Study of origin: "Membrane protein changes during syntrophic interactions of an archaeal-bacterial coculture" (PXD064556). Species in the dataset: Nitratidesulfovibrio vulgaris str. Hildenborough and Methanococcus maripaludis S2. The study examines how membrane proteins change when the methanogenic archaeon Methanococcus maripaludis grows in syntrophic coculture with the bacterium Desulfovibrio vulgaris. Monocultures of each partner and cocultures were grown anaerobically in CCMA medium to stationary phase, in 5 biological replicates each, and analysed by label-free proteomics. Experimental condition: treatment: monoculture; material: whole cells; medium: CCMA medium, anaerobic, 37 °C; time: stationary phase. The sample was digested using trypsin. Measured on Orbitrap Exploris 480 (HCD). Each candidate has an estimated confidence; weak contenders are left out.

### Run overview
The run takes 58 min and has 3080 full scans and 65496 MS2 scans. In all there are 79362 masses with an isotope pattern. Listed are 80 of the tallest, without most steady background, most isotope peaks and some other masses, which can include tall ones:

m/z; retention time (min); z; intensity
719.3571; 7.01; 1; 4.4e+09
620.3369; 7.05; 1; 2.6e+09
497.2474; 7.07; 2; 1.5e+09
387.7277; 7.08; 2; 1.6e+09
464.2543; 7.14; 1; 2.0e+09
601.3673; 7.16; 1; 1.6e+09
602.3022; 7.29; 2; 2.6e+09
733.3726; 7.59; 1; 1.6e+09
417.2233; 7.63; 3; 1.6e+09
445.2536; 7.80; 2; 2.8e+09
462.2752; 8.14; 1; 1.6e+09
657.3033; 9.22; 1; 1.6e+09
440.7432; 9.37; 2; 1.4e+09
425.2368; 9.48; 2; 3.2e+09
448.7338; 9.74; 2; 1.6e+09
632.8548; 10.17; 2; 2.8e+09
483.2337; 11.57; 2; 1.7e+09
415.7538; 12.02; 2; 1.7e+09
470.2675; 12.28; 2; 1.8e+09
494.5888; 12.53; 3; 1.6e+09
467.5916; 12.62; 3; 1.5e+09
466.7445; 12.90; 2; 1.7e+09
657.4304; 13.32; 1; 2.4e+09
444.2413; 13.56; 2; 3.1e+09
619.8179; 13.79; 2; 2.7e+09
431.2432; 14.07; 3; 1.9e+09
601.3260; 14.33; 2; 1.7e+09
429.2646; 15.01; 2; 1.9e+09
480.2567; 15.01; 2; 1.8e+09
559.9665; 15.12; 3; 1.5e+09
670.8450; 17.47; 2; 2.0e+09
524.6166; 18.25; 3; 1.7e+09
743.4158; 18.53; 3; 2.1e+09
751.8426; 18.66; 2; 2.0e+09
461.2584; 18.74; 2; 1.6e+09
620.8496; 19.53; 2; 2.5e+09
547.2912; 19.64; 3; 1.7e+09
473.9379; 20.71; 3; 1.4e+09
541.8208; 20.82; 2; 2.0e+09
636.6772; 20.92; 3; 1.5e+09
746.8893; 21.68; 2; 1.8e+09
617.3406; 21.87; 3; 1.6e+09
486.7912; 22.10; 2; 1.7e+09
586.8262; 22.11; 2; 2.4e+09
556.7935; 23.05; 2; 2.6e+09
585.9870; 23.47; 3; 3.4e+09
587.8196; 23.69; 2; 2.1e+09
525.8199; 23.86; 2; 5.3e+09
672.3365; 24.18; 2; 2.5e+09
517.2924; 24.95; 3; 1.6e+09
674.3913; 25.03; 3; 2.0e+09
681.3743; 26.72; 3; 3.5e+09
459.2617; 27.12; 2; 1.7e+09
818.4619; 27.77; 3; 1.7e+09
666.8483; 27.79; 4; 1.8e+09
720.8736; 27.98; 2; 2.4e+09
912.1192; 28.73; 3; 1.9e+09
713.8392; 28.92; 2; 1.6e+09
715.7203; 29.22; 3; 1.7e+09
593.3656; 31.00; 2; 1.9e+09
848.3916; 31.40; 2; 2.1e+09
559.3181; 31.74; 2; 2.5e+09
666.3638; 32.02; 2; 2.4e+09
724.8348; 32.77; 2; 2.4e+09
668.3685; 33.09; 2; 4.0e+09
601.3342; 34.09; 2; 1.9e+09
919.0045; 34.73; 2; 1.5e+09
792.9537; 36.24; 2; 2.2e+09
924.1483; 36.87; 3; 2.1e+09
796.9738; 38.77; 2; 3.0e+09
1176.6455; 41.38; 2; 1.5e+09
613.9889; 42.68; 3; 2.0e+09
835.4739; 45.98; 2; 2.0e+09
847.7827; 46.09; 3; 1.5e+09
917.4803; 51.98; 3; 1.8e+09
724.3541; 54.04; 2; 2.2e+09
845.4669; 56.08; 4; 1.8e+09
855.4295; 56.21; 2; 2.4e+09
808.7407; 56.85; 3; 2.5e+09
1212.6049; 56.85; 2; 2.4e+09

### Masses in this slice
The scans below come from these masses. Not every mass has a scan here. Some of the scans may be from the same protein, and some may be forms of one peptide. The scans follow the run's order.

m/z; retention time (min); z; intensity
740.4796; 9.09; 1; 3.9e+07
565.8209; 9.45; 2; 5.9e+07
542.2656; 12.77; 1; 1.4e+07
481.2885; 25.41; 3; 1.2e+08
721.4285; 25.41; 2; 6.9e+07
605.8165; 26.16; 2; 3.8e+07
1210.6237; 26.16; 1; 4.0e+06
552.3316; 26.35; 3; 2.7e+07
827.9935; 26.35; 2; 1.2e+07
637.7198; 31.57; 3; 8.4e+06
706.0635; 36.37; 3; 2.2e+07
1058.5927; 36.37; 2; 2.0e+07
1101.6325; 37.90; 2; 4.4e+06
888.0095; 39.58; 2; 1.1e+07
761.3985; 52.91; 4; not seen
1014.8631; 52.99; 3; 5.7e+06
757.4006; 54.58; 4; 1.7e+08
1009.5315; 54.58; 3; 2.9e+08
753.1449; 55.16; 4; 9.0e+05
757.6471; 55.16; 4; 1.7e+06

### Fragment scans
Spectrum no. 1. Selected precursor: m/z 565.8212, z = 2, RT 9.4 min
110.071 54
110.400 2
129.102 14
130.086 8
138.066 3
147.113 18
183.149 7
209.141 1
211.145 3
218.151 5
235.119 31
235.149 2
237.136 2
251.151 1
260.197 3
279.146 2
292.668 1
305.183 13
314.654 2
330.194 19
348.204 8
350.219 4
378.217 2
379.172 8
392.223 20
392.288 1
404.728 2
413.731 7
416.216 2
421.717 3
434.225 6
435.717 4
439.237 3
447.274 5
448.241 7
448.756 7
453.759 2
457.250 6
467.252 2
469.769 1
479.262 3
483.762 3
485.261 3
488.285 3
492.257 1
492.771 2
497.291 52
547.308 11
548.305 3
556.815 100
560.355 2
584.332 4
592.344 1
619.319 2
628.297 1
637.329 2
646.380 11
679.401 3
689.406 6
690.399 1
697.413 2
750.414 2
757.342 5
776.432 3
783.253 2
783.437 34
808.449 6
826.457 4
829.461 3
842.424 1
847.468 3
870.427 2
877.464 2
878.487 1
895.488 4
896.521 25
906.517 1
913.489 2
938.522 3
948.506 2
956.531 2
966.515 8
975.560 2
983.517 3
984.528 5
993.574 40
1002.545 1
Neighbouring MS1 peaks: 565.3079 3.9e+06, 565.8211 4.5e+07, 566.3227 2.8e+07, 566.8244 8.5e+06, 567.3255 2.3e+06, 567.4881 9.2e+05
Fragment assignments:
110.071  H immonium
129.102  y1-H2O
130.086  y1-NH3
147.113  y1
183.149  internal-PI-CO
209.141  internal-HV-CO
211.145  internal-PI
218.151  y2
235.119  b2
237.136  internal-HV
251.151  internal-IH
292.668  b5^2
305.183  y3
330.194  b3-H2O
348.204  b3
350.219  internal-IHV
392.223  y7^2
404.728  b7-H2O^2
413.731  b7^2
416.216  y4-H2O
434.225  y4
447.274  internal-PIHV
448.241  b8-H2O^2
457.250  b8^2
467.252  b4-H2O
479.262  internal-HVLE
483.762  b9-H2O^2
485.261  b4
488.285  y9-H2O^2
492.771  b9^2
497.291  y9^2
547.308  y5
556.815  precursor-H2O^2
560.355  internal-PIHVL
584.332  b5
646.380  y6
679.401  b6-H2O
697.413  b6
783.437  y7
808.449  b7-H2O
826.457  b7
895.488  b8-H2O
896.521  y8
913.489  b8
956.531  a9
966.515  b9-H2O
975.560  y9-H2O
984.528  b9
993.574  y9
Match: HPIHVLESAK, probability 0.50 or HPIHVIESAK, probability 0.50
These differ only by I and L, which have the same mass.
Protein: Probable transaldolase (tal, Q6LXP1)

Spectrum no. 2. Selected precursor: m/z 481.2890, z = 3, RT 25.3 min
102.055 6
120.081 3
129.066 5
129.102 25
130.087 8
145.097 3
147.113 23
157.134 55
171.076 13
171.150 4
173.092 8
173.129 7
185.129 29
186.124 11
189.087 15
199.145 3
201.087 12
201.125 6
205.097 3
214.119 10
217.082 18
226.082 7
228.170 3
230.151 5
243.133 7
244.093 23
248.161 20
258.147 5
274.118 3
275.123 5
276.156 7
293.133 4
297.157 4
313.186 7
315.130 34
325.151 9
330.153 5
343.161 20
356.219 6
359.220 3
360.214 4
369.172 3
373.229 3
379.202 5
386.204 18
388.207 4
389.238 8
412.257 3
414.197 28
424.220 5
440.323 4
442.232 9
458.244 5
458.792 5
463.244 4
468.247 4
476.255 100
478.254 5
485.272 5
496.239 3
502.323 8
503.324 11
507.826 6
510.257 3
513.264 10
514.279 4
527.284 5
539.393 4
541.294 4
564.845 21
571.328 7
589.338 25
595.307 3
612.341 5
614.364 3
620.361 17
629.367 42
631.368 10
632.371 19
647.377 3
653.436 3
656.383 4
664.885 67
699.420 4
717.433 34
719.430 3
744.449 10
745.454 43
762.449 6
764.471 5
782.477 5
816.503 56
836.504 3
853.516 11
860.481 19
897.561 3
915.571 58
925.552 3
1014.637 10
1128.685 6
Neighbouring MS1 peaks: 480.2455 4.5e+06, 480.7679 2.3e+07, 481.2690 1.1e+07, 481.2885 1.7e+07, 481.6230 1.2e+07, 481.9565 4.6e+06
Fragment assignments:
102.055  E immonium
129.102  y1-H2O
130.087  y1-NH3
147.113  y1
157.134  a2
171.150  internal-VV-CO
173.092  internal-AE-CO
185.129  b2
186.124  internal-NV-CO
199.145  internal-VV
201.087  internal-AE
214.119  internal-NV
226.082  internal-EN-H2O
228.170  internal-VK
230.151  y2-H2O
244.093  internal-EN
248.161  y2
313.186  internal-NVV
315.130  internal-AEN
325.151  internal-ENV-H2O
343.161  internal-ENV
359.220  y6^2
379.202  y3
412.257  internal-NVVV
414.197  internal-AENV
440.323  internal-VVKI
442.232  internal-ENVV
458.244  y4-H2O
476.255  y4
507.826  y9^2
510.257  b5-NH3
527.284  b5
564.845  y10^2
571.328  y5-H2O
589.338  y5
620.361  y11-H2O^2
629.367  y11^2
664.885  y12^2
699.420  y6-H2O
717.433  y6
816.503  y7
853.516  b8
897.561  y8-H2O
915.571  y8
1014.637  y9
1128.685  y10
Match: LAENVVVKIPMTK, probability 0.99
Protein: Probable transaldolase (tal, Q6LXP1)
Apparently also in the isolation window: TDLEILEK [z=2] - b2 217.082, y2 276.156, y3 389.238, y4 502.323, y5 631.368, y6 744.449

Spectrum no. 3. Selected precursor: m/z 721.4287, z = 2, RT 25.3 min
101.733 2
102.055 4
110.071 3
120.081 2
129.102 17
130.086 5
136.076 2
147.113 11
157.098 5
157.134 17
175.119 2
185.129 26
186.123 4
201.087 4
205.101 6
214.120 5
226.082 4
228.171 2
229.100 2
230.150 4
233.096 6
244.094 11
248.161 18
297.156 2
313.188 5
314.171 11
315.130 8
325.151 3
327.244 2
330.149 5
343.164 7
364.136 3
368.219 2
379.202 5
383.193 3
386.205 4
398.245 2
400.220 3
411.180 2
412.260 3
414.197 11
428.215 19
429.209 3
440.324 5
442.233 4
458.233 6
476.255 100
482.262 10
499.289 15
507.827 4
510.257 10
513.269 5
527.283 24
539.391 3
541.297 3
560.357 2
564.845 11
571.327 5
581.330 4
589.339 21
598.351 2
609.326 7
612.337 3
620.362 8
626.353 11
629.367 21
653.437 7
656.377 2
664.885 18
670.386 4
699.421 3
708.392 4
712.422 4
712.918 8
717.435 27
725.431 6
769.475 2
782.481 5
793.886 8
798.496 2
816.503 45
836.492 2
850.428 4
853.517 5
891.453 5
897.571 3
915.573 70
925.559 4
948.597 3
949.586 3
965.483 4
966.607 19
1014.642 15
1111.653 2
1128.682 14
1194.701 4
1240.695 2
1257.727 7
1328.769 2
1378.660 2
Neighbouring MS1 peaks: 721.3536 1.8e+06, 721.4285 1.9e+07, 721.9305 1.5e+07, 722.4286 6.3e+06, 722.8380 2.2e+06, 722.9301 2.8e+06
Same neutral mass as scan 2, at another charge and at about the same time. The peaks in common include scan 2's y7, y8, y9, y9^2, y10, y10^2, y11^2 and y12^2.
Fragment assignments:
102.055  E immonium
129.102  y1-H2O
130.086  y1-NH3
147.113  y1
157.134  a2
185.129  b2
186.123  internal-NV-CO
201.087  internal-AE
214.120  internal-NV
226.082  internal-EN-H2O
228.171  internal-VK
229.100  internal-PM
230.150  y2-H2O
244.094  internal-EN
248.161  y2
313.188  internal-NVV
314.171  b3
315.130  internal-AEN
325.151  internal-ENV-H2O
330.149  internal-PMT
343.164  internal-ENV
379.202  y3
400.220  a4
414.197  internal-AENV
428.215  b4
440.324  internal-VVKI
442.233  internal-ENVV
476.255  y4
499.289  a5
507.827  y9^2
510.257  b5-NH3
527.283  b5
564.845  y10^2
571.327  y5-H2O
589.339  y5
609.326  b6-NH3
620.362  y11-H2O^2
626.353  b6
629.367  y11^2
656.377  y12-NH3^2
664.885  y12^2
699.421  y6-H2O
708.392  b7-NH3
712.422  precursor-H2O^2
712.918  precursor-NH3^2
717.435  y6
798.496  y7-H2O
816.503  y7
836.492  b8-NH3
853.517  b8
915.573  y8
948.597  b9-H2O
966.607  b9
1014.642  y9
1111.653  y10-NH3
1128.682  y10
1194.701  b11
1240.695  y11-NH3
1257.727  y11
1328.769  y12
Match: LAENVVVKIPMTK, probability 0.99
Protein: Probable transaldolase (tal, Q6LXP1)
Apparently also in the isolation window: TMMVIHAMENLSEDKKER [z=3] - y1 175.119, b2 233.096, b3 364.136, y4 560.357, y7 891.453, y11 1378.660

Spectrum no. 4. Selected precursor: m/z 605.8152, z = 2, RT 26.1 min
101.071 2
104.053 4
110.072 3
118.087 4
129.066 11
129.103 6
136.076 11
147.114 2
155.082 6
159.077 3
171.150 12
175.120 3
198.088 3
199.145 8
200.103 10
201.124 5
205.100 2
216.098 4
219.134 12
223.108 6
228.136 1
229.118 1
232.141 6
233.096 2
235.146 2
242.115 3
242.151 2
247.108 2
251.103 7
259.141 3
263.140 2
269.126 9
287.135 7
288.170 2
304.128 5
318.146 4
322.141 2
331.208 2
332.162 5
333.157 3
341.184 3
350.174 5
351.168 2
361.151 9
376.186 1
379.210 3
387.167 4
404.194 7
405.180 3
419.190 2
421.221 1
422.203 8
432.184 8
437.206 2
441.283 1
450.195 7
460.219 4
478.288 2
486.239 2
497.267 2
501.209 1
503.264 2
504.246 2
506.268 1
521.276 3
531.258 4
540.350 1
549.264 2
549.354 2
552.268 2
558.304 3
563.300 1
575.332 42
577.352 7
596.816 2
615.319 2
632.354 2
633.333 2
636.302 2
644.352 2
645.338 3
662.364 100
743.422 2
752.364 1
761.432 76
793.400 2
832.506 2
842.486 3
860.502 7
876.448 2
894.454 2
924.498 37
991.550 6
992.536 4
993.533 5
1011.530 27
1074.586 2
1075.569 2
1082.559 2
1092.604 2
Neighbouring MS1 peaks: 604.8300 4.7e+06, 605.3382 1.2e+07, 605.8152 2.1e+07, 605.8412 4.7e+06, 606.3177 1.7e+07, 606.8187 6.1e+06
Fragment assignments:
101.071  a2
129.066  b2
136.076  Y immonium
159.077  internal-AS
175.120  y1
198.088  internal-GAS-H2O
200.103  b3
216.098  internal-GAS
223.108  internal-SY-CO
232.141  y2
235.146  internal-YV-CO
251.103  internal-SY
259.141  a4
263.140  internal-YV
269.126  b4-H2O
287.135  b4
304.128  internal-ASY-H2O
322.141  internal-ASY
331.208  y3
332.162  internal-SPF
350.174  internal-SYV
422.203  a5
432.184  b5-H2O
437.206  internal-SYVS
450.195  b5
497.267  y9-H2O^2
506.268  y9^2
521.276  a6
531.258  b6-H2O
549.264  b6
558.304  y5-NH3
575.332  y5
596.816  precursor-H2O^2
636.302  b7
644.352  y6-H2O
645.338  y6-NH3
662.364  y6
743.422  y7-H2O
761.432  y7
924.498  y8
1011.530  y9
1082.559  y10
Match: AGASYVSPFVGR, probability 0.99
Protein: Probable transaldolase (tal, Q6LXP1)

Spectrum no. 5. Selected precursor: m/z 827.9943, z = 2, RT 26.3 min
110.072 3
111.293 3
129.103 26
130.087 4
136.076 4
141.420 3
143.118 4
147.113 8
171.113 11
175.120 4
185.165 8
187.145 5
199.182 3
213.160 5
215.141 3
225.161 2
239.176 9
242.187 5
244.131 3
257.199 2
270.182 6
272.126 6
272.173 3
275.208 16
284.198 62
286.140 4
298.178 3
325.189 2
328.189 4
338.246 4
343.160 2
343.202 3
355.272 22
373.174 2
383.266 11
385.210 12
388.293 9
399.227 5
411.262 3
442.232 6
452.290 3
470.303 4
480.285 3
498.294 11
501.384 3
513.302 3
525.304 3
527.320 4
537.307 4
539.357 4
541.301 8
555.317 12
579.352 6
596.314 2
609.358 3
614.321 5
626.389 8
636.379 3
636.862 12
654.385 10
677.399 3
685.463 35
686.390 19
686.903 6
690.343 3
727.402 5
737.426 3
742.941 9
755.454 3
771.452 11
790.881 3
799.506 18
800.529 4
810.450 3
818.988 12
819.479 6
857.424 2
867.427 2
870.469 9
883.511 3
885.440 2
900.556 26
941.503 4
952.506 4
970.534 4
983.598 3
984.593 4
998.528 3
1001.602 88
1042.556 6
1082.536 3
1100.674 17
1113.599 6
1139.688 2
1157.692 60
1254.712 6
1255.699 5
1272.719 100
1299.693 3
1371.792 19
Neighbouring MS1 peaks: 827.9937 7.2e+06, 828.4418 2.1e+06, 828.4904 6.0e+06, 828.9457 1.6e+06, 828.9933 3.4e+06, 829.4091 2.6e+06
Fragment assignments:
129.103  y1-H2O
130.087  y1-NH3
143.118  a2
147.113  y1
171.113  b2
185.165  internal-LV-CO
213.160  internal-LV
242.187  internal-IK
257.199  y2-H2O
270.182  internal-GLV
272.126  internal-VDG
275.208  y2
284.198  b3
298.178  internal-PSL
328.189  internal-LVD
355.272  a4
373.174  internal-DGVT
383.266  b4
385.210  internal-GLVD
388.293  y3
411.262  internal-PSLI
480.285  b5-H2O
498.294  b5
527.320  a6
537.307  b6-H2O
539.357  internal-PSLIK
555.317  b6
579.352  y11^2
626.389  a7
636.379  b7-H2O
636.862  y12^2
654.385  b7
677.399  y13-H2O^2
685.463  y6
737.426  b8-H2O
742.941  y14^2
771.452  y15^2
799.506  y7
818.988  precursor-H2O^2
819.479  precursor-NH3^2
900.556  y8
952.506  b10-H2O
983.598  y9-H2O
984.593  y9-H2O isotope
1001.602  y9
1100.674  y10
1139.688  y11-H2O
1157.692  y11
1254.712  y12-H2O
1255.699  y12-NH3
1272.719  y12
1371.792  y13
Match: LGLVDGVTTNPSLIKK, probability 0.99
Protein: Probable transaldolase (tal, Q6LXP1)

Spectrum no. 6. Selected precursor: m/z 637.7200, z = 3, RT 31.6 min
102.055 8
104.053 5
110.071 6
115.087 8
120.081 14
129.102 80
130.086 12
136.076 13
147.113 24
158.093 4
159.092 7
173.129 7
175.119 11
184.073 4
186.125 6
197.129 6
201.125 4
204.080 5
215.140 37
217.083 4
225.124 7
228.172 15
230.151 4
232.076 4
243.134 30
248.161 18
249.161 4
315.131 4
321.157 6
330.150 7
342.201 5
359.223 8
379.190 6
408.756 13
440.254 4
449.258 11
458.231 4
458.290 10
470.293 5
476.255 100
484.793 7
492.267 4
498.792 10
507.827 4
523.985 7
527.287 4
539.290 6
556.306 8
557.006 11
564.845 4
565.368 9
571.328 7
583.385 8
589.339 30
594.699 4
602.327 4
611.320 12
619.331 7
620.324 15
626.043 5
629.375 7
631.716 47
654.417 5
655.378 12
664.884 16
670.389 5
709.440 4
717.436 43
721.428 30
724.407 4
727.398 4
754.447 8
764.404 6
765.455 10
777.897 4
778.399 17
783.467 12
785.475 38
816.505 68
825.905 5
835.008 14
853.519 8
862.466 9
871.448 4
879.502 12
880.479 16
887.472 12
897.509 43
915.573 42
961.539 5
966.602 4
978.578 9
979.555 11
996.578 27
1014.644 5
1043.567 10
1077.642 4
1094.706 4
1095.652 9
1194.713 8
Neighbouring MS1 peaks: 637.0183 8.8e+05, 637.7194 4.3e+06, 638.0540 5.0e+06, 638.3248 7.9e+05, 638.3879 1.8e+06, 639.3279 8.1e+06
Relative to scan 2, the neutral mass is about 469.29 Da heavier. The peaks in common include that scan's y6^2, y7, y8, y9, y9^2, y10^2, y11^2 and y12^2. Moved by the same mass: scan 2's b2 to 654.417 (b6 here), b5 to 996.578 (b9 here).
Fragment assignments:
102.055  a1
104.053  M immonium
129.102  y1-H2O
130.086  y1-NH3
147.113  y1
215.140  a2
225.124  b2-H2O
228.172  internal-VK
230.151  y2-H2O
243.134  b2
248.161  y2
315.131  internal-AEN
330.150  internal-PMT
342.201  b3
359.223  y6^2
408.756  y7^2
440.254  b8-H2O^2
449.258  b8^2
458.290  y8^2
470.293  b4
476.255  y4
498.792  b9^2
507.827  y9^2
523.985  y14^3
557.006  y15^3
564.845  y10^2
565.368  b5-H2O
571.328  y5-H2O
583.385  b5
589.339  y5
629.375  y11^2
631.716  precursor-H2O^3
654.417  b6
664.884  y12^2
709.440  b13-H2O^2
717.436  y6
721.428  y13^2
765.455  b7-H2O
783.467  b7
785.475  y14^2
816.505  y7
835.008  y15^2
879.502  b8-H2O
880.479  b8-NH3
897.509  b8
915.573  y8
979.555  b9-NH3
996.578  b9
1014.644  y9
1077.642  b10-H2O
1095.652  b10
1194.713  b11
Match: ELVKLAENVVVKIPMTK, probability 0.99
Protein: Probable transaldolase (tal, Q6LXP1)

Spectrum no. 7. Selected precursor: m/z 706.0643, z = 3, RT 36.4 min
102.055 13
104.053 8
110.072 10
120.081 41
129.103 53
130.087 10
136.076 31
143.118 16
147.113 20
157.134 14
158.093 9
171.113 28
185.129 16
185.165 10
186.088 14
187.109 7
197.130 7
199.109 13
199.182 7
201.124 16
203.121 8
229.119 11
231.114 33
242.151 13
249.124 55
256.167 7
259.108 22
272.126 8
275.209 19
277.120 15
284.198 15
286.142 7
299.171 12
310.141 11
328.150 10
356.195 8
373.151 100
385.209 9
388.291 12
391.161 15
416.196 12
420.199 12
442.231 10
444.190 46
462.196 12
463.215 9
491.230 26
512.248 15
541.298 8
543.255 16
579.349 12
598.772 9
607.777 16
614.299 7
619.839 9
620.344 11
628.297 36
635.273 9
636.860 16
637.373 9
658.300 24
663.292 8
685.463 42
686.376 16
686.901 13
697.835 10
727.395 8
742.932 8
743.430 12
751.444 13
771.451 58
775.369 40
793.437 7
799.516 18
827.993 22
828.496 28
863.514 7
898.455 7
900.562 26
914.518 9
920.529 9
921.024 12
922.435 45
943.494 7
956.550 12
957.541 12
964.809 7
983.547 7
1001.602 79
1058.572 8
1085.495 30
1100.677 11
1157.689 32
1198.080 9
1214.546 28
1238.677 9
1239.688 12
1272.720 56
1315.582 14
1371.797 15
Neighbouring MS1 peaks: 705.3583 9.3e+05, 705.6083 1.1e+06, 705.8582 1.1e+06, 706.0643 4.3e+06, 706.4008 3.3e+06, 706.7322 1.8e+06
Compared with scan 5, this peptide measures about 461.20 Da heavier. The peaks in common include that scan's y10, y11, y11^2, y12, y12^2, y13, y14^2 and y15^2.
Fragment assignments:
102.055  a1
120.081  F immonium
129.103  y1-H2O
130.087  y1-NH3
143.118  internal-LG-CO
147.113  y1
157.134  internal-AL-CO
158.093  internal-NA-CO
171.113  internal-LG
185.129  internal-AL
186.088  internal-NA
201.124  internal-VT
242.151  internal-ALG
249.124  a2
259.108  b2-H2O
272.126  internal-VDG
275.209  y2
277.120  b2
284.198  internal-LGL
299.171  internal-NAL
356.195  internal-NALG
373.151  b3-H2O
385.209  internal-GLVD
388.291  y3
391.161  b3
444.190  b4-H2O
462.196  b4
579.349  y11^2
614.299  b6-H2O
636.860  y12^2
685.463  y6
742.932  y14^2
743.430  y14^2 isotope
771.451  y15^2
799.516  y7
827.993  y16^2
828.496  y16^2 isotope
863.514  y17^2
900.562  y8
920.529  y18^2
921.024  y18^2 isotope
1001.602  y9
1100.677  y10
1157.689  y11
1272.720  y12
1371.797  y13
Match: EFNALGLVDGVTTNPSLIKK, probability 0.99
Protein: Probable transaldolase (tal, Q6LXP1)

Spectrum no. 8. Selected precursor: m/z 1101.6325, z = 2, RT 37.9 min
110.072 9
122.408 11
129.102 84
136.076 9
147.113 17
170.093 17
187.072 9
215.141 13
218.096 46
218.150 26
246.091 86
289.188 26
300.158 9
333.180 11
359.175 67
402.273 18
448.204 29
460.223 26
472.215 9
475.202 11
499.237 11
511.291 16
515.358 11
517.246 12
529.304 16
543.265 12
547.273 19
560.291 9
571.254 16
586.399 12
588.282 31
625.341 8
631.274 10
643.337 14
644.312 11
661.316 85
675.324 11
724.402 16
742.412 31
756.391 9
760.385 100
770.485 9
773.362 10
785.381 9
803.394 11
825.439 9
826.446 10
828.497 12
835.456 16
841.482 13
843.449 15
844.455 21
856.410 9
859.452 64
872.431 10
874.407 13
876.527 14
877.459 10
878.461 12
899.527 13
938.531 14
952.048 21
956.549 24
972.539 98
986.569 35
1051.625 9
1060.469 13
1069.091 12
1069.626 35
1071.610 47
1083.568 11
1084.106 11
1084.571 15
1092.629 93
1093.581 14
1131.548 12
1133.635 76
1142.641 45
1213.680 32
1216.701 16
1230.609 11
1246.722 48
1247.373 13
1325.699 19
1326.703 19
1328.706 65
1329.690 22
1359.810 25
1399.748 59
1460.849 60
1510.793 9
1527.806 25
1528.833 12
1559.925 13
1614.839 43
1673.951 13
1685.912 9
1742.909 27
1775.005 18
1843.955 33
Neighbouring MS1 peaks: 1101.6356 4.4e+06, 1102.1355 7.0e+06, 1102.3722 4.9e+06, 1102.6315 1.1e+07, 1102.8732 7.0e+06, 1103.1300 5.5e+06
Fragment assignments:
129.102  y1-H2O
147.113  y1
187.072  b2
218.150  y2
289.188  y3
300.158  b3
402.273  y4
511.291  b5-H2O
515.358  y5
529.304  b5
586.399  y6
625.341  b6-H2O
643.337  b6
724.402  b7-H2O
742.412  b7
825.439  b8-H2O
826.446  b8-NH3
828.497  y8
835.456  b16-H2O^2
843.449  b8
844.455  b16^2
899.527  y9
938.531  b9-H2O
952.048  y18^2
956.549  b9
986.569  y10
1051.625  b10-H2O
1069.626  b10
1092.629  precursor-H2O^2
1133.635  y11
1216.701  b11
1246.722  y12
1359.810  y13
1460.849  y14
1559.925  y15
1673.951  y16
1775.005  y17
Match: EGIKTNVTLIFSANQALLAAK, probability 0.50 or EGIKTNVTLIFSANQALIAAK, probability 0.50
These differ only by I and L, which have the same mass.
Protein: Probable transaldolase (tal, Q6LXP1)
Apparently also in the isolation window: NMITGASQADAAVLVVNVDDAK [z=2] - b2 246.091, y3 333.180, b3 359.175, y4 448.204, b4 460.223, b5 517.246, y5 547.273, b6 588.282, y6 661.316, y7 760.385, y8 859.452, b9 874.407, y9 972.539, b11 1060.469, y10 1071.610, y11 1142.641, y12 1213.680, y13 1328.706, y14 1399.748, y15 1527.806, y16 1614.839, y19 1843.955

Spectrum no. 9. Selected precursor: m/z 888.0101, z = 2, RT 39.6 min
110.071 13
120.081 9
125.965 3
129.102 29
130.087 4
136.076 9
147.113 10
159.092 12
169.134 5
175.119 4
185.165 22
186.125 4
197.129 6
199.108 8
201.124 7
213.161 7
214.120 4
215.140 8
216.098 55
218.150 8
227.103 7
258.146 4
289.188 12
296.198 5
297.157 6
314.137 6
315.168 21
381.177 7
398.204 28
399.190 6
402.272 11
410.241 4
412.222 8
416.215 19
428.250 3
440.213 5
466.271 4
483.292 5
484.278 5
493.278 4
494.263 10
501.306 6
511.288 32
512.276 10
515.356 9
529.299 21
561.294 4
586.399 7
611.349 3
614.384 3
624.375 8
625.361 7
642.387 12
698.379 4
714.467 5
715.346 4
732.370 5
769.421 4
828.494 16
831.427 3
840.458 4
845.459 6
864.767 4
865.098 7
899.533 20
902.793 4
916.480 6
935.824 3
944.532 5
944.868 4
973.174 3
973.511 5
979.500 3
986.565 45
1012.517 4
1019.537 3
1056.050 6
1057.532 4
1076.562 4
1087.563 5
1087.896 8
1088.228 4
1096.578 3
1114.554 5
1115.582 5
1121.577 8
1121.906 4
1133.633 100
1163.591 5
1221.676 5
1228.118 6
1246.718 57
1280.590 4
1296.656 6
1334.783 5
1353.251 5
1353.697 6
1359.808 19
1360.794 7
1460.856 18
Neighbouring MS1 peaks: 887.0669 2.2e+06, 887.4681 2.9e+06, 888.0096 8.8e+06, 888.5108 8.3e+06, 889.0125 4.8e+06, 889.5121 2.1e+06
Fragment assignments:
120.081  F immonium
129.102  y1-H2O
130.087  y1-NH3
147.113  y1
186.125  internal-NV-CO
197.129  internal-TL-H2O
201.124  y2-NH3
214.120  internal-NV
215.140  internal-TL
216.098  b2
218.150  y2
289.188  y3
297.157  b3-H2O
315.168  b3
398.204  b4-H2O
399.190  b4-NH3
402.272  y4
416.215  b4
428.250  internal-NVTL
501.306  a5
511.288  b5-H2O
512.276  b5-NH3
515.356  y5
529.299  b5
586.399  y6
624.375  b6-H2O
625.361  b6-NH3
642.387  b6
828.494  y8
899.533  y9
986.565  y10
1133.633  y11
1246.718  y12
1359.808  y13
1460.856  y14
Match: TNVTLIFSANQALLAAK, probability 0.50 or TNVTLIFSANQALIAAK, probability 0.50
These differ only by I and L, which have the same mass.
Protein: Probable transaldolase (tal, Q6LXP1)

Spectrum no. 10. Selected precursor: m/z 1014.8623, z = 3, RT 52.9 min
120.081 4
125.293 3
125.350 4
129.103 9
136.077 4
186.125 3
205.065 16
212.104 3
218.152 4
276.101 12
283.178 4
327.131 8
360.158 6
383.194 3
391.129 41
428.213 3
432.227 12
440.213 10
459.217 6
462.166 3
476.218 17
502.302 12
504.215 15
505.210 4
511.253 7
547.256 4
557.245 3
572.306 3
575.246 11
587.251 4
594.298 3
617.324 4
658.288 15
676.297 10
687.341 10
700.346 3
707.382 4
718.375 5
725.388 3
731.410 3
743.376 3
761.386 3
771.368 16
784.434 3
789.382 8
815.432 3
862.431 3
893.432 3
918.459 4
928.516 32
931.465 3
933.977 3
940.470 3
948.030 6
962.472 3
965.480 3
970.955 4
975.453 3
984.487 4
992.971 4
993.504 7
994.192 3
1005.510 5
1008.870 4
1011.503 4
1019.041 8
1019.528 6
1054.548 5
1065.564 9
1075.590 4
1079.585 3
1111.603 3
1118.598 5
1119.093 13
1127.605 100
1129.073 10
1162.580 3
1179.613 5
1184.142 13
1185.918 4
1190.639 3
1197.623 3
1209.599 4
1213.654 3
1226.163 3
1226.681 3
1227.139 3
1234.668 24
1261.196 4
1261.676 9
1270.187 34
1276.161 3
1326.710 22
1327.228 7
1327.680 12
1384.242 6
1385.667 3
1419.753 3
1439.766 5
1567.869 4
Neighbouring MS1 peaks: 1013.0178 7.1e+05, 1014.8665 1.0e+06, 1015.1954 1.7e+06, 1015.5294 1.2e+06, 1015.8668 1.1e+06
Fragment assignments:
120.081  F immonium
129.103  y1-H2O
205.065  b2
212.104  b3-CH4SO
218.152  y2
276.101  b3
327.131  b4-CH4SO
360.158  internal-PFD
391.129  b4
440.213  b5-CH4SO
476.218  a5
502.302  y5
504.215  b5
511.253  b6-CH4SO
547.256  a6
557.245  b6-H2O
572.306  internal-PFDVL
575.246  b6
617.324  y6
658.288  b7-H2O
676.297  b7
687.341  internal-PFDVLD
718.375  y7
725.388  b8-CH4SO
761.386  a8
771.368  b8-H2O
784.434  y14^2
789.382  b8
928.516  y9
948.030  y17^2
1008.870  precursor-H2O^3
1065.564  y10
1118.598  y20-H2O^2
1119.093  y20-NH3^2
1127.605  y20^2
1162.580  y11-NH3
1179.613  y11
1184.142  y21^2
1226.163  y22-NH3^2
1234.668  y22^2
1261.196  y23-H2O^2
1261.676  y23-NH3^2
1270.187  y23^2
1326.710  y24^2
1384.242  y25^2
1419.753  y26^2
1439.766  y13
1567.869  y14
Match: M(+15.99)GADIATIPFDVLDKLFNHPLTDNGIAK, probability 0.50 or M(+15.99)GADIATIPFDVIDKLFNHPLTDNGIAK, probability 0.50
These differ only by I and L, which have the same mass.
Protein: Probable transaldolase (tal, Q6LXP1)

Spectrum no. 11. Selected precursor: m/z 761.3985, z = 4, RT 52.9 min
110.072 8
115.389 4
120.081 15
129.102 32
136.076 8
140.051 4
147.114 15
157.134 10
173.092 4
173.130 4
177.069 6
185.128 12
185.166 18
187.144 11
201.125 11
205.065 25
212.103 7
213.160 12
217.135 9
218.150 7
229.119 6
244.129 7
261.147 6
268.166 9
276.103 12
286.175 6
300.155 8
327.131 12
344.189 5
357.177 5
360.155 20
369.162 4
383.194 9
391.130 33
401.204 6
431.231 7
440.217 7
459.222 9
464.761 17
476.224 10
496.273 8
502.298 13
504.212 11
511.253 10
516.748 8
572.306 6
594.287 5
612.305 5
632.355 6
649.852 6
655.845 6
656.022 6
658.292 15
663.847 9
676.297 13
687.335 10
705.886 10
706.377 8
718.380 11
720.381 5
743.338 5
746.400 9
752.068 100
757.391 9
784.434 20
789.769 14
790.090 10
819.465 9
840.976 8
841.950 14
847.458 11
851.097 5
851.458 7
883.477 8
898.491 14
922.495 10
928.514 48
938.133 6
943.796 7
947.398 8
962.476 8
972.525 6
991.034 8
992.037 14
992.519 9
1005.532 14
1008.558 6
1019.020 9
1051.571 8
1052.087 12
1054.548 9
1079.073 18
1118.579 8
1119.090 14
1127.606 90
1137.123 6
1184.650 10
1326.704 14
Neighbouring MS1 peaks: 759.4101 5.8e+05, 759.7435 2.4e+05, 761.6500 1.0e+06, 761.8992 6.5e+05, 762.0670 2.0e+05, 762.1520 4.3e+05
Fragment assignments:
110.072  H immonium
120.081  F immonium
129.102  y1-H2O
147.114  y1
157.134  internal-IA-CO
173.092  internal-AT
177.069  a2
185.128  internal-IA
185.166  internal-VL-CO
201.125  y2-NH3
205.065  b2
212.103  b3-CH4SO
213.160  internal-VL
218.150  y2
229.119  internal-DI
244.129  internal-DK
268.166  internal-IAT-H2O
276.103  b3
286.175  internal-IAT
300.155  internal-ADI
327.131  b4-CH4SO
357.177  internal-GADI
360.155  internal-PFD
391.130  b4
401.204  internal-DIAT
440.217  b5-CH4SO
459.222  internal-PFDV
464.761  y9^2
502.298  y5
504.212  b5
511.253  b6-CH4SO
572.306  internal-PFDVL
612.305  b7-CH4SO
632.355  y17^3
658.292  b7-H2O
663.847  y12^2
676.297  b7
687.335  internal-PFDVLD
718.380  y7
720.381  y13^2
752.068  y20^3
784.434  y14^2
789.769  y21^3
841.950  y15^2
898.491  y16^2
928.514  y9
1005.532  y18^2
1079.073  y19^2
1118.579  y20-H2O^2
1119.090  y20-NH3^2
1127.606  y20^2
1326.704  y12
Match: M(+15.99)GADIATIPFDVLDKLFNHPLTDNGIAK, probability 0.50 or M(+15.99)GADIATIPFDVIDKLFNHPLTDNGIAK, probability 0.50
These differ only by I and L, which have the same mass.
Protein: Probable transaldolase (tal, Q6LXP1)

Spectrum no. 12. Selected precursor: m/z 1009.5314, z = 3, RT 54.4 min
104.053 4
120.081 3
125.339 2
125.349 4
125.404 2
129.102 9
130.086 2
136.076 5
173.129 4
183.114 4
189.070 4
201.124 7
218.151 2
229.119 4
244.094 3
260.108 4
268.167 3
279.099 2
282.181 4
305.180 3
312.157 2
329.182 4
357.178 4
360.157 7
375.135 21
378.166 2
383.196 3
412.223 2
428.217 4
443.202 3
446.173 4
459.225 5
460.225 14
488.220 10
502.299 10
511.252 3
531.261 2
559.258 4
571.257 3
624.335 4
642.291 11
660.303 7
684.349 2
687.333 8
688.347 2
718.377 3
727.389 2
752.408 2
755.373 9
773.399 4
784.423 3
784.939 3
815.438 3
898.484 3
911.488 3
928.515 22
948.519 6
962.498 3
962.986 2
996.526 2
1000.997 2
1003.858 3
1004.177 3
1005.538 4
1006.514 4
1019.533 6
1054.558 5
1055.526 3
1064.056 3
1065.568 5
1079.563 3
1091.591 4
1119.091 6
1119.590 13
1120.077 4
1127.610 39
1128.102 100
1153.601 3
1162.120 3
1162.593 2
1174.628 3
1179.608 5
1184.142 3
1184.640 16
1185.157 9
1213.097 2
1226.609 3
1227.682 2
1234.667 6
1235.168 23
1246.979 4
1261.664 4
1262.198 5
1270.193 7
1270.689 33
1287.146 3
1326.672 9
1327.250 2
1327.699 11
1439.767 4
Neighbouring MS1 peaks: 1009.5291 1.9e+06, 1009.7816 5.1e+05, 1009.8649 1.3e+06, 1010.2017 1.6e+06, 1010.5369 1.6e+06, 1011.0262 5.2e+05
Fragment assignments:
104.053  M immonium
120.081  F immonium
129.102  y1-H2O
130.086  y1-NH3
189.070  b2
201.124  y2-NH3
218.151  y2
244.094  internal-GAD
260.108  b3
357.178  internal-GADI
360.157  internal-PFD
375.135  b4
459.225  internal-PFDV
460.225  a5
488.220  b5
502.299  y5
531.261  a6
559.258  b6
642.291  b7-H2O
660.303  b7
687.333  internal-PFDVLD
718.377  y7
755.373  b8-H2O
773.399  b8
898.484  y16^2
911.488  y9-NH3
928.515  y9
996.526  y18-H2O^2
1003.858  precursor-NH3^3
1005.538  y18^2
1065.568  y10
1119.091  y20-NH3^2
1119.590  y20-NH3^2 isotope
1127.610  y20^2
1128.102  y20^2 isotope
1162.593  y11-NH3
1179.608  y11
1184.142  y21^2
1234.667  y22^2
1261.664  y23-NH3^2
1270.193  y23^2
1326.672  y12
1439.767  y13
Match: MGADIATIPFDVLDKLFNHPLTDNGIAK, probability 0.50 or MGADIATIPFDVIDKLFNHPLTDNGIAK, probability 0.50
These differ only by I and L, which have the same mass.
Protein: Probable transaldolase (tal, Q6LXP1)

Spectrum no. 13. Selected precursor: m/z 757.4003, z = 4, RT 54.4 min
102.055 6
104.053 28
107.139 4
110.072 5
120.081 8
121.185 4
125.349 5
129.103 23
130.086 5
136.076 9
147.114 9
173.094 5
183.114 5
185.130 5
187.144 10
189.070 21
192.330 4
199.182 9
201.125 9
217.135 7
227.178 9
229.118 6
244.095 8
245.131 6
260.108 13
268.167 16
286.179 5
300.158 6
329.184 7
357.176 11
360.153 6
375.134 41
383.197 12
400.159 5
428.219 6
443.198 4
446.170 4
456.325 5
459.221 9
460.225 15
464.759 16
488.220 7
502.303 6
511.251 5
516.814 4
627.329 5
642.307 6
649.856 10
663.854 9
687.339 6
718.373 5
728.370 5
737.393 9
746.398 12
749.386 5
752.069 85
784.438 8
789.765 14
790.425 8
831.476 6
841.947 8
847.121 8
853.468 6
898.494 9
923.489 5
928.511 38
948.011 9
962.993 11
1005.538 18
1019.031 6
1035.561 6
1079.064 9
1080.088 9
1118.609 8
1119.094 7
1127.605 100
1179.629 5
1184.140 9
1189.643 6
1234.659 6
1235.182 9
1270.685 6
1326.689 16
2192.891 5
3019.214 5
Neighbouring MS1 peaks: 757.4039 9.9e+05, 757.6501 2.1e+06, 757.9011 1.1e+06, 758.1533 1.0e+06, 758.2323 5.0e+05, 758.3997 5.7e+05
Fragment assignments:
104.053  M immonium
110.072  H immonium
120.081  F immonium
129.103  y1-H2O
130.086  y1-NH3
147.114  y1
173.094  internal-AT
185.130  internal-IA
189.070  b2
201.125  y2-NH3
217.135  internal-PF-CO
229.118  internal-DI
244.095  internal-GAD
245.131  internal-PF
260.108  b3
268.167  internal-IAT-H2O
286.179  internal-IAT
300.158  y6-H2O^2
357.176  internal-GADI
375.134  b4
460.225  a5
464.759  y9^2
488.220  b5
502.303  y5
663.854  y12^2
687.339  internal-PFDVLD
718.373  y7
752.069  y20^3
784.438  y14^2
789.765  y21^3
841.947  y15^2
847.121  y23^3
898.494  y16^2
928.511  y9
948.011  y17^2
1005.538  y18^2
1079.064  y19^2
1118.609  y20-H2O^2
1119.094  y20-NH3^2
1127.605  y20^2
1179.629  y11
1184.140  y21^2
1234.659  y22^2
1326.689  y12
Match: MGADIATIPFDVLDKLFNHPLTDNGIAK, probability 0.50 or MGADIATIPFDVIDKLFNHPLTDNGIAK, probability 0.50
These differ only by I and L, which have the same mass.
Protein: Probable transaldolase (tal, Q6LXP1)

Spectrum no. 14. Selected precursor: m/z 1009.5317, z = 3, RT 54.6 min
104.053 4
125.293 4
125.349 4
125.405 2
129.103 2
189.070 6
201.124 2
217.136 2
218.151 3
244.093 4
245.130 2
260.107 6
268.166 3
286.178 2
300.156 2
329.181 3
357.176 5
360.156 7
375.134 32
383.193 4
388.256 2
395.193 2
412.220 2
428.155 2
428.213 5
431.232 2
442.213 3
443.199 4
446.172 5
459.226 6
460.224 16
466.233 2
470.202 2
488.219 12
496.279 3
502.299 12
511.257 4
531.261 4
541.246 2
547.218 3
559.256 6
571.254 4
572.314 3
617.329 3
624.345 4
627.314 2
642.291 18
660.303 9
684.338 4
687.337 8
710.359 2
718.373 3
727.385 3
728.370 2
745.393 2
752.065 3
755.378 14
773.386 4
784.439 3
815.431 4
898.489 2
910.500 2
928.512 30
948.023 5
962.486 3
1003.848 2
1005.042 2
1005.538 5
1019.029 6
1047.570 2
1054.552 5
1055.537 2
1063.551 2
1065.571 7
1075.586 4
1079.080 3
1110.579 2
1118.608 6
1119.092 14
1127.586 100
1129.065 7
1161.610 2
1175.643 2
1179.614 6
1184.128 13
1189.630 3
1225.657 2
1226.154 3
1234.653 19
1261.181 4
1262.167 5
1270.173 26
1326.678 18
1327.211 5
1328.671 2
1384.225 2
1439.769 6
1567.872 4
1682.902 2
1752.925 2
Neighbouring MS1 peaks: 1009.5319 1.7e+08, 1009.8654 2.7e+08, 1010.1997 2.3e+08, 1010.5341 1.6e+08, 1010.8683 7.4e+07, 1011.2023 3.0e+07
Fragment assignments:
104.053  M immonium
129.103  y1-H2O
189.070  b2
201.124  y2-NH3
217.136  internal-PF-CO
218.151  y2
244.093  internal-GAD
245.130  internal-PF
260.107  b3
268.166  internal-IAT-H2O
286.178  internal-IAT
300.156  internal-ADI
357.176  internal-GADI
360.156  internal-PFD
375.134  b4
388.256  y4
459.226  internal-PFDV
460.224  a5
470.202  b5-H2O
488.219  b5
502.299  y5
531.261  a6
541.246  b6-H2O
559.256  b6
617.329  y6
642.291  b7-H2O
660.303  b7
687.337  internal-PFDVLD
718.373  y7
745.393  a8
755.378  b8-H2O
773.386  b8
784.439  y14^2
898.489  y16^2
910.500  y9-H2O
928.512  y9
948.023  y17^2
1003.848  precursor-NH3^3
1005.538  y18^2
1047.570  y10-H2O
1065.571  y10
1079.080  y19^2
1119.092  y20-NH3^2
1161.610  y11-H2O
1179.614  y11
1225.657  y22-H2O^2
1226.154  y22-NH3^2
1234.653  y22^2
1261.181  y23-H2O^2
1270.173  y23^2
1326.678  y12
1384.225  y25^2
1439.769  y13
1567.872  y14
1682.902  y15
Match: MGADIATIPFDVLDKLFNHPLTDNGIAK, probability 0.50 or MGADIATIPFDVIDKLFNHPLTDNGIAK, probability 0.50
These differ only by I and L, which have the same mass.
Protein: Probable transaldolase (tal, Q6LXP1)

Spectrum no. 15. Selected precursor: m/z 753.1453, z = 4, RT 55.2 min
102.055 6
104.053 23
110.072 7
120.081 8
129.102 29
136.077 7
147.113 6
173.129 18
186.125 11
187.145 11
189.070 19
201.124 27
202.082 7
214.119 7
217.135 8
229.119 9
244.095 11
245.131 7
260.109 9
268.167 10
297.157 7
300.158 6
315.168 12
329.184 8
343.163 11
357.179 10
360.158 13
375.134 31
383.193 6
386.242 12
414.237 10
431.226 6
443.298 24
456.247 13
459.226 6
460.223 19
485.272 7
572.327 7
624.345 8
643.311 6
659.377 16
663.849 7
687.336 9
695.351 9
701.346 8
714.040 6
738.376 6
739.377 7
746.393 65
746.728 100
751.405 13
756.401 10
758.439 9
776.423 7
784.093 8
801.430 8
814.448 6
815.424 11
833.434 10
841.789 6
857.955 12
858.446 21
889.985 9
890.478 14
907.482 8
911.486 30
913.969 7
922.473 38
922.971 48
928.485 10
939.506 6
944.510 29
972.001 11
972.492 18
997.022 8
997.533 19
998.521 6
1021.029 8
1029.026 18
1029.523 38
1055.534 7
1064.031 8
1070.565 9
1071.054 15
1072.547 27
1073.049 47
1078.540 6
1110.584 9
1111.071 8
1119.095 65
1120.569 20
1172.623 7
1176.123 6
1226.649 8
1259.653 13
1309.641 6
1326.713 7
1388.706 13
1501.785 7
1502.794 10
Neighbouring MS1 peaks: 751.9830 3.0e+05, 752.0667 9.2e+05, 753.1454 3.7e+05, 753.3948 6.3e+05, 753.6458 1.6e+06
Fragment assignments:
104.053  M immonium
110.072  H immonium
120.081  F immonium
129.102  y1-H2O
147.113  y1
189.070  b2
201.124  y2-NH3
244.095  internal-GAD
260.109  b3
300.158  internal-ADI
357.179  internal-GADI
360.158  internal-PFD
375.134  b4
456.247  y9^2
459.226  internal-PFDV
485.272  y5
687.336  internal-PFDVLD
701.346  y7
714.040  y19^3
746.393  y20^3
746.728  y20^3 isotope
784.093  y21^3
833.434  y15^2
889.985  y16^2
911.486  y9
939.506  y17^2
972.492  b18-H2O^2
997.022  y18^2
997.533  y18^2 isotope
1070.565  y19^2
1110.584  y20-NH3^2
1119.095  y20^2
1309.641  y12
Match: MGADIATIPFDVLDKLFNHPLTDN(-17.03)GIAK, probability 0.40 or MGADIATIPFDVIDKLFNHPLTDN(-17.03)GIAK, probability 0.25
These differ only by I and L, which have the same mass.
Protein: Probable transaldolase (tal, Q6LXP1), if the peptide is right

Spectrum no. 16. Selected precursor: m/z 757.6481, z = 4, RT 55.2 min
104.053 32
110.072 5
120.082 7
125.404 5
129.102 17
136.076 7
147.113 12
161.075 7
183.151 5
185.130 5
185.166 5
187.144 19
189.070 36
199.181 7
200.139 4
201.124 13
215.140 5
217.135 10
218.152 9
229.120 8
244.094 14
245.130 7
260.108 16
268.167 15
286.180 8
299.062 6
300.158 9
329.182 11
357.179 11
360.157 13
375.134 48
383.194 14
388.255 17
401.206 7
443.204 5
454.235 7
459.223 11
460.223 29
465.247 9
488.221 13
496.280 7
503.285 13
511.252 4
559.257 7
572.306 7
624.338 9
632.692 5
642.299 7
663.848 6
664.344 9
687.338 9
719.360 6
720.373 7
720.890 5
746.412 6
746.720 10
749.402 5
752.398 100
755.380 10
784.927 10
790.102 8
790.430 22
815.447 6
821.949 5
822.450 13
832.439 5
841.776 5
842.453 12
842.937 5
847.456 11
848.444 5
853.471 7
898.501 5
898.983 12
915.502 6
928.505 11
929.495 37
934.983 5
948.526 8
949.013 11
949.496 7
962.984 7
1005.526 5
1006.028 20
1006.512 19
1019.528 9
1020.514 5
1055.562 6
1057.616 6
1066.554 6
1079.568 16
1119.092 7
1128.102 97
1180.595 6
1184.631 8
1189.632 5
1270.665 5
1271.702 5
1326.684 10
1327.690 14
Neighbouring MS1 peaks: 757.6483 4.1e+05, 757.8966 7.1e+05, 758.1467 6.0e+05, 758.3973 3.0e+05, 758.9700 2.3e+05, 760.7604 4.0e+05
Fragment assignments:
104.053  M immonium
110.072  H immonium
120.082  F immonium
129.102  y1-H2O
147.113  y1
161.075  a2
185.130  internal-IA
187.144  internal-TI-CO
189.070  b2
200.139  y2-H2O
201.124  y2-NH3
215.140  internal-TI
217.135  internal-PF-CO
218.152  y2
229.120  internal-DI
244.094  internal-GAD
245.130  internal-PF
260.108  b3
268.167  internal-IAT-H2O
286.180  internal-IAT
300.158  internal-ADI
357.179  internal-GADI
360.157  internal-PFD
375.134  b4
388.255  y4
401.206  internal-DIAT
459.223  internal-PFDV
460.223  a5
465.247  y9^2
488.221  b5
503.285  y5
559.257  b6
572.306  internal-PFDVL
632.692  y17^3
642.299  b7-H2O
664.344  y12^2
687.338  internal-PFDVLD
719.360  y7
720.890  y13^2
752.398  y20^3
755.380  b8-H2O
784.927  y14^2
790.102  y21^3
832.439  y8
842.453  y15^2
847.456  y23^3
898.983  y16^2
929.495  y9
948.526  y17^2
1006.028  y18^2
1066.554  y10
1079.568  y19^2
1119.092  y20-H2O^2
1128.102  y20^2
1180.595  y11
1184.631  y21^2
1270.665  y23^2
1326.684  b13-H2O
1327.690  y12
Match: MGADIATIPFDVLDKLFNHPLTDN(+0.98)GIAK, probability 0.60 or MGADIATIPFDVIDKLFNHPLTDN(+0.98)GIAK, probability 0.35
These differ only by I and L, which have the same mass.
Protein: Probable transaldolase (tal, Q6LXP1)

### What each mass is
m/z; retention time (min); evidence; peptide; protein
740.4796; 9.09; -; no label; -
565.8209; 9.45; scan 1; HPIHVLESAK (I or L uncertain); tal
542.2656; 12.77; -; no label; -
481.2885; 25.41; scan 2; LAENVVVKIPMTK; tal
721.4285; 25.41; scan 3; LAENVVVKIPMTK; tal
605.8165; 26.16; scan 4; AGASYVSPFVGR; tal
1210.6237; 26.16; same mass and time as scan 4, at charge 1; AGASYVSPFVGR; tal
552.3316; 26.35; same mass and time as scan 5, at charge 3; LGLVDGVTTNPSLIKK; tal
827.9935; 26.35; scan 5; LGLVDGVTTNPSLIKK; tal
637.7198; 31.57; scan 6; ELVKLAENVVVKIPMTK; tal
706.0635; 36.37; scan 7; EFNALGLVDGVTTNPSLIKK; tal
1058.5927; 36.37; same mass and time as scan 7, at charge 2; EFNALGLVDGVTTNPSLIKK; tal
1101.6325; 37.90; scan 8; EGIKTNVTLIFSANQALLAAK (I or L uncertain); tal
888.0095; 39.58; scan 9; TNVTLIFSANQALLAAK (I or L uncertain); tal
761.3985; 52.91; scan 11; M(+15.99)GADIATIPFDVLDKLFNHPLTDNGIAK (I or L uncertain); tal
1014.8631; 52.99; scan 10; M(+15.99)GADIATIPFDVLDKLFNHPLTDNGIAK (I or L uncertain); tal
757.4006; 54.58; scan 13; MGADIATIPFDVLDKLFNHPLTDNGIAK (I or L uncertain); tal
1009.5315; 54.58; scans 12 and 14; MGADIATIPFDVLDKLFNHPLTDNGIAK (I or L uncertain); tal
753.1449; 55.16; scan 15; MGADIATIPFDVLDKLFNHPLTDN(-17.03)GIAK (only a guess); tal, if the peptide is right
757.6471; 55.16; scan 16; MGADIATIPFDVLDKLFNHPLTDN(+0.98)GIAK (I or L uncertain); tal

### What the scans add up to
- Scans 1, 2, 3, 4, 5, 6, 7, 8, 9, 10, 11, 12, 13, 14 and 16: 9 peptides of Probable transaldolase (tal, Q6LXP1). These scans cover residues 15-34, 72-88, 100-132 and 167-204 of its 215 residues. Scan 15 may belong here too.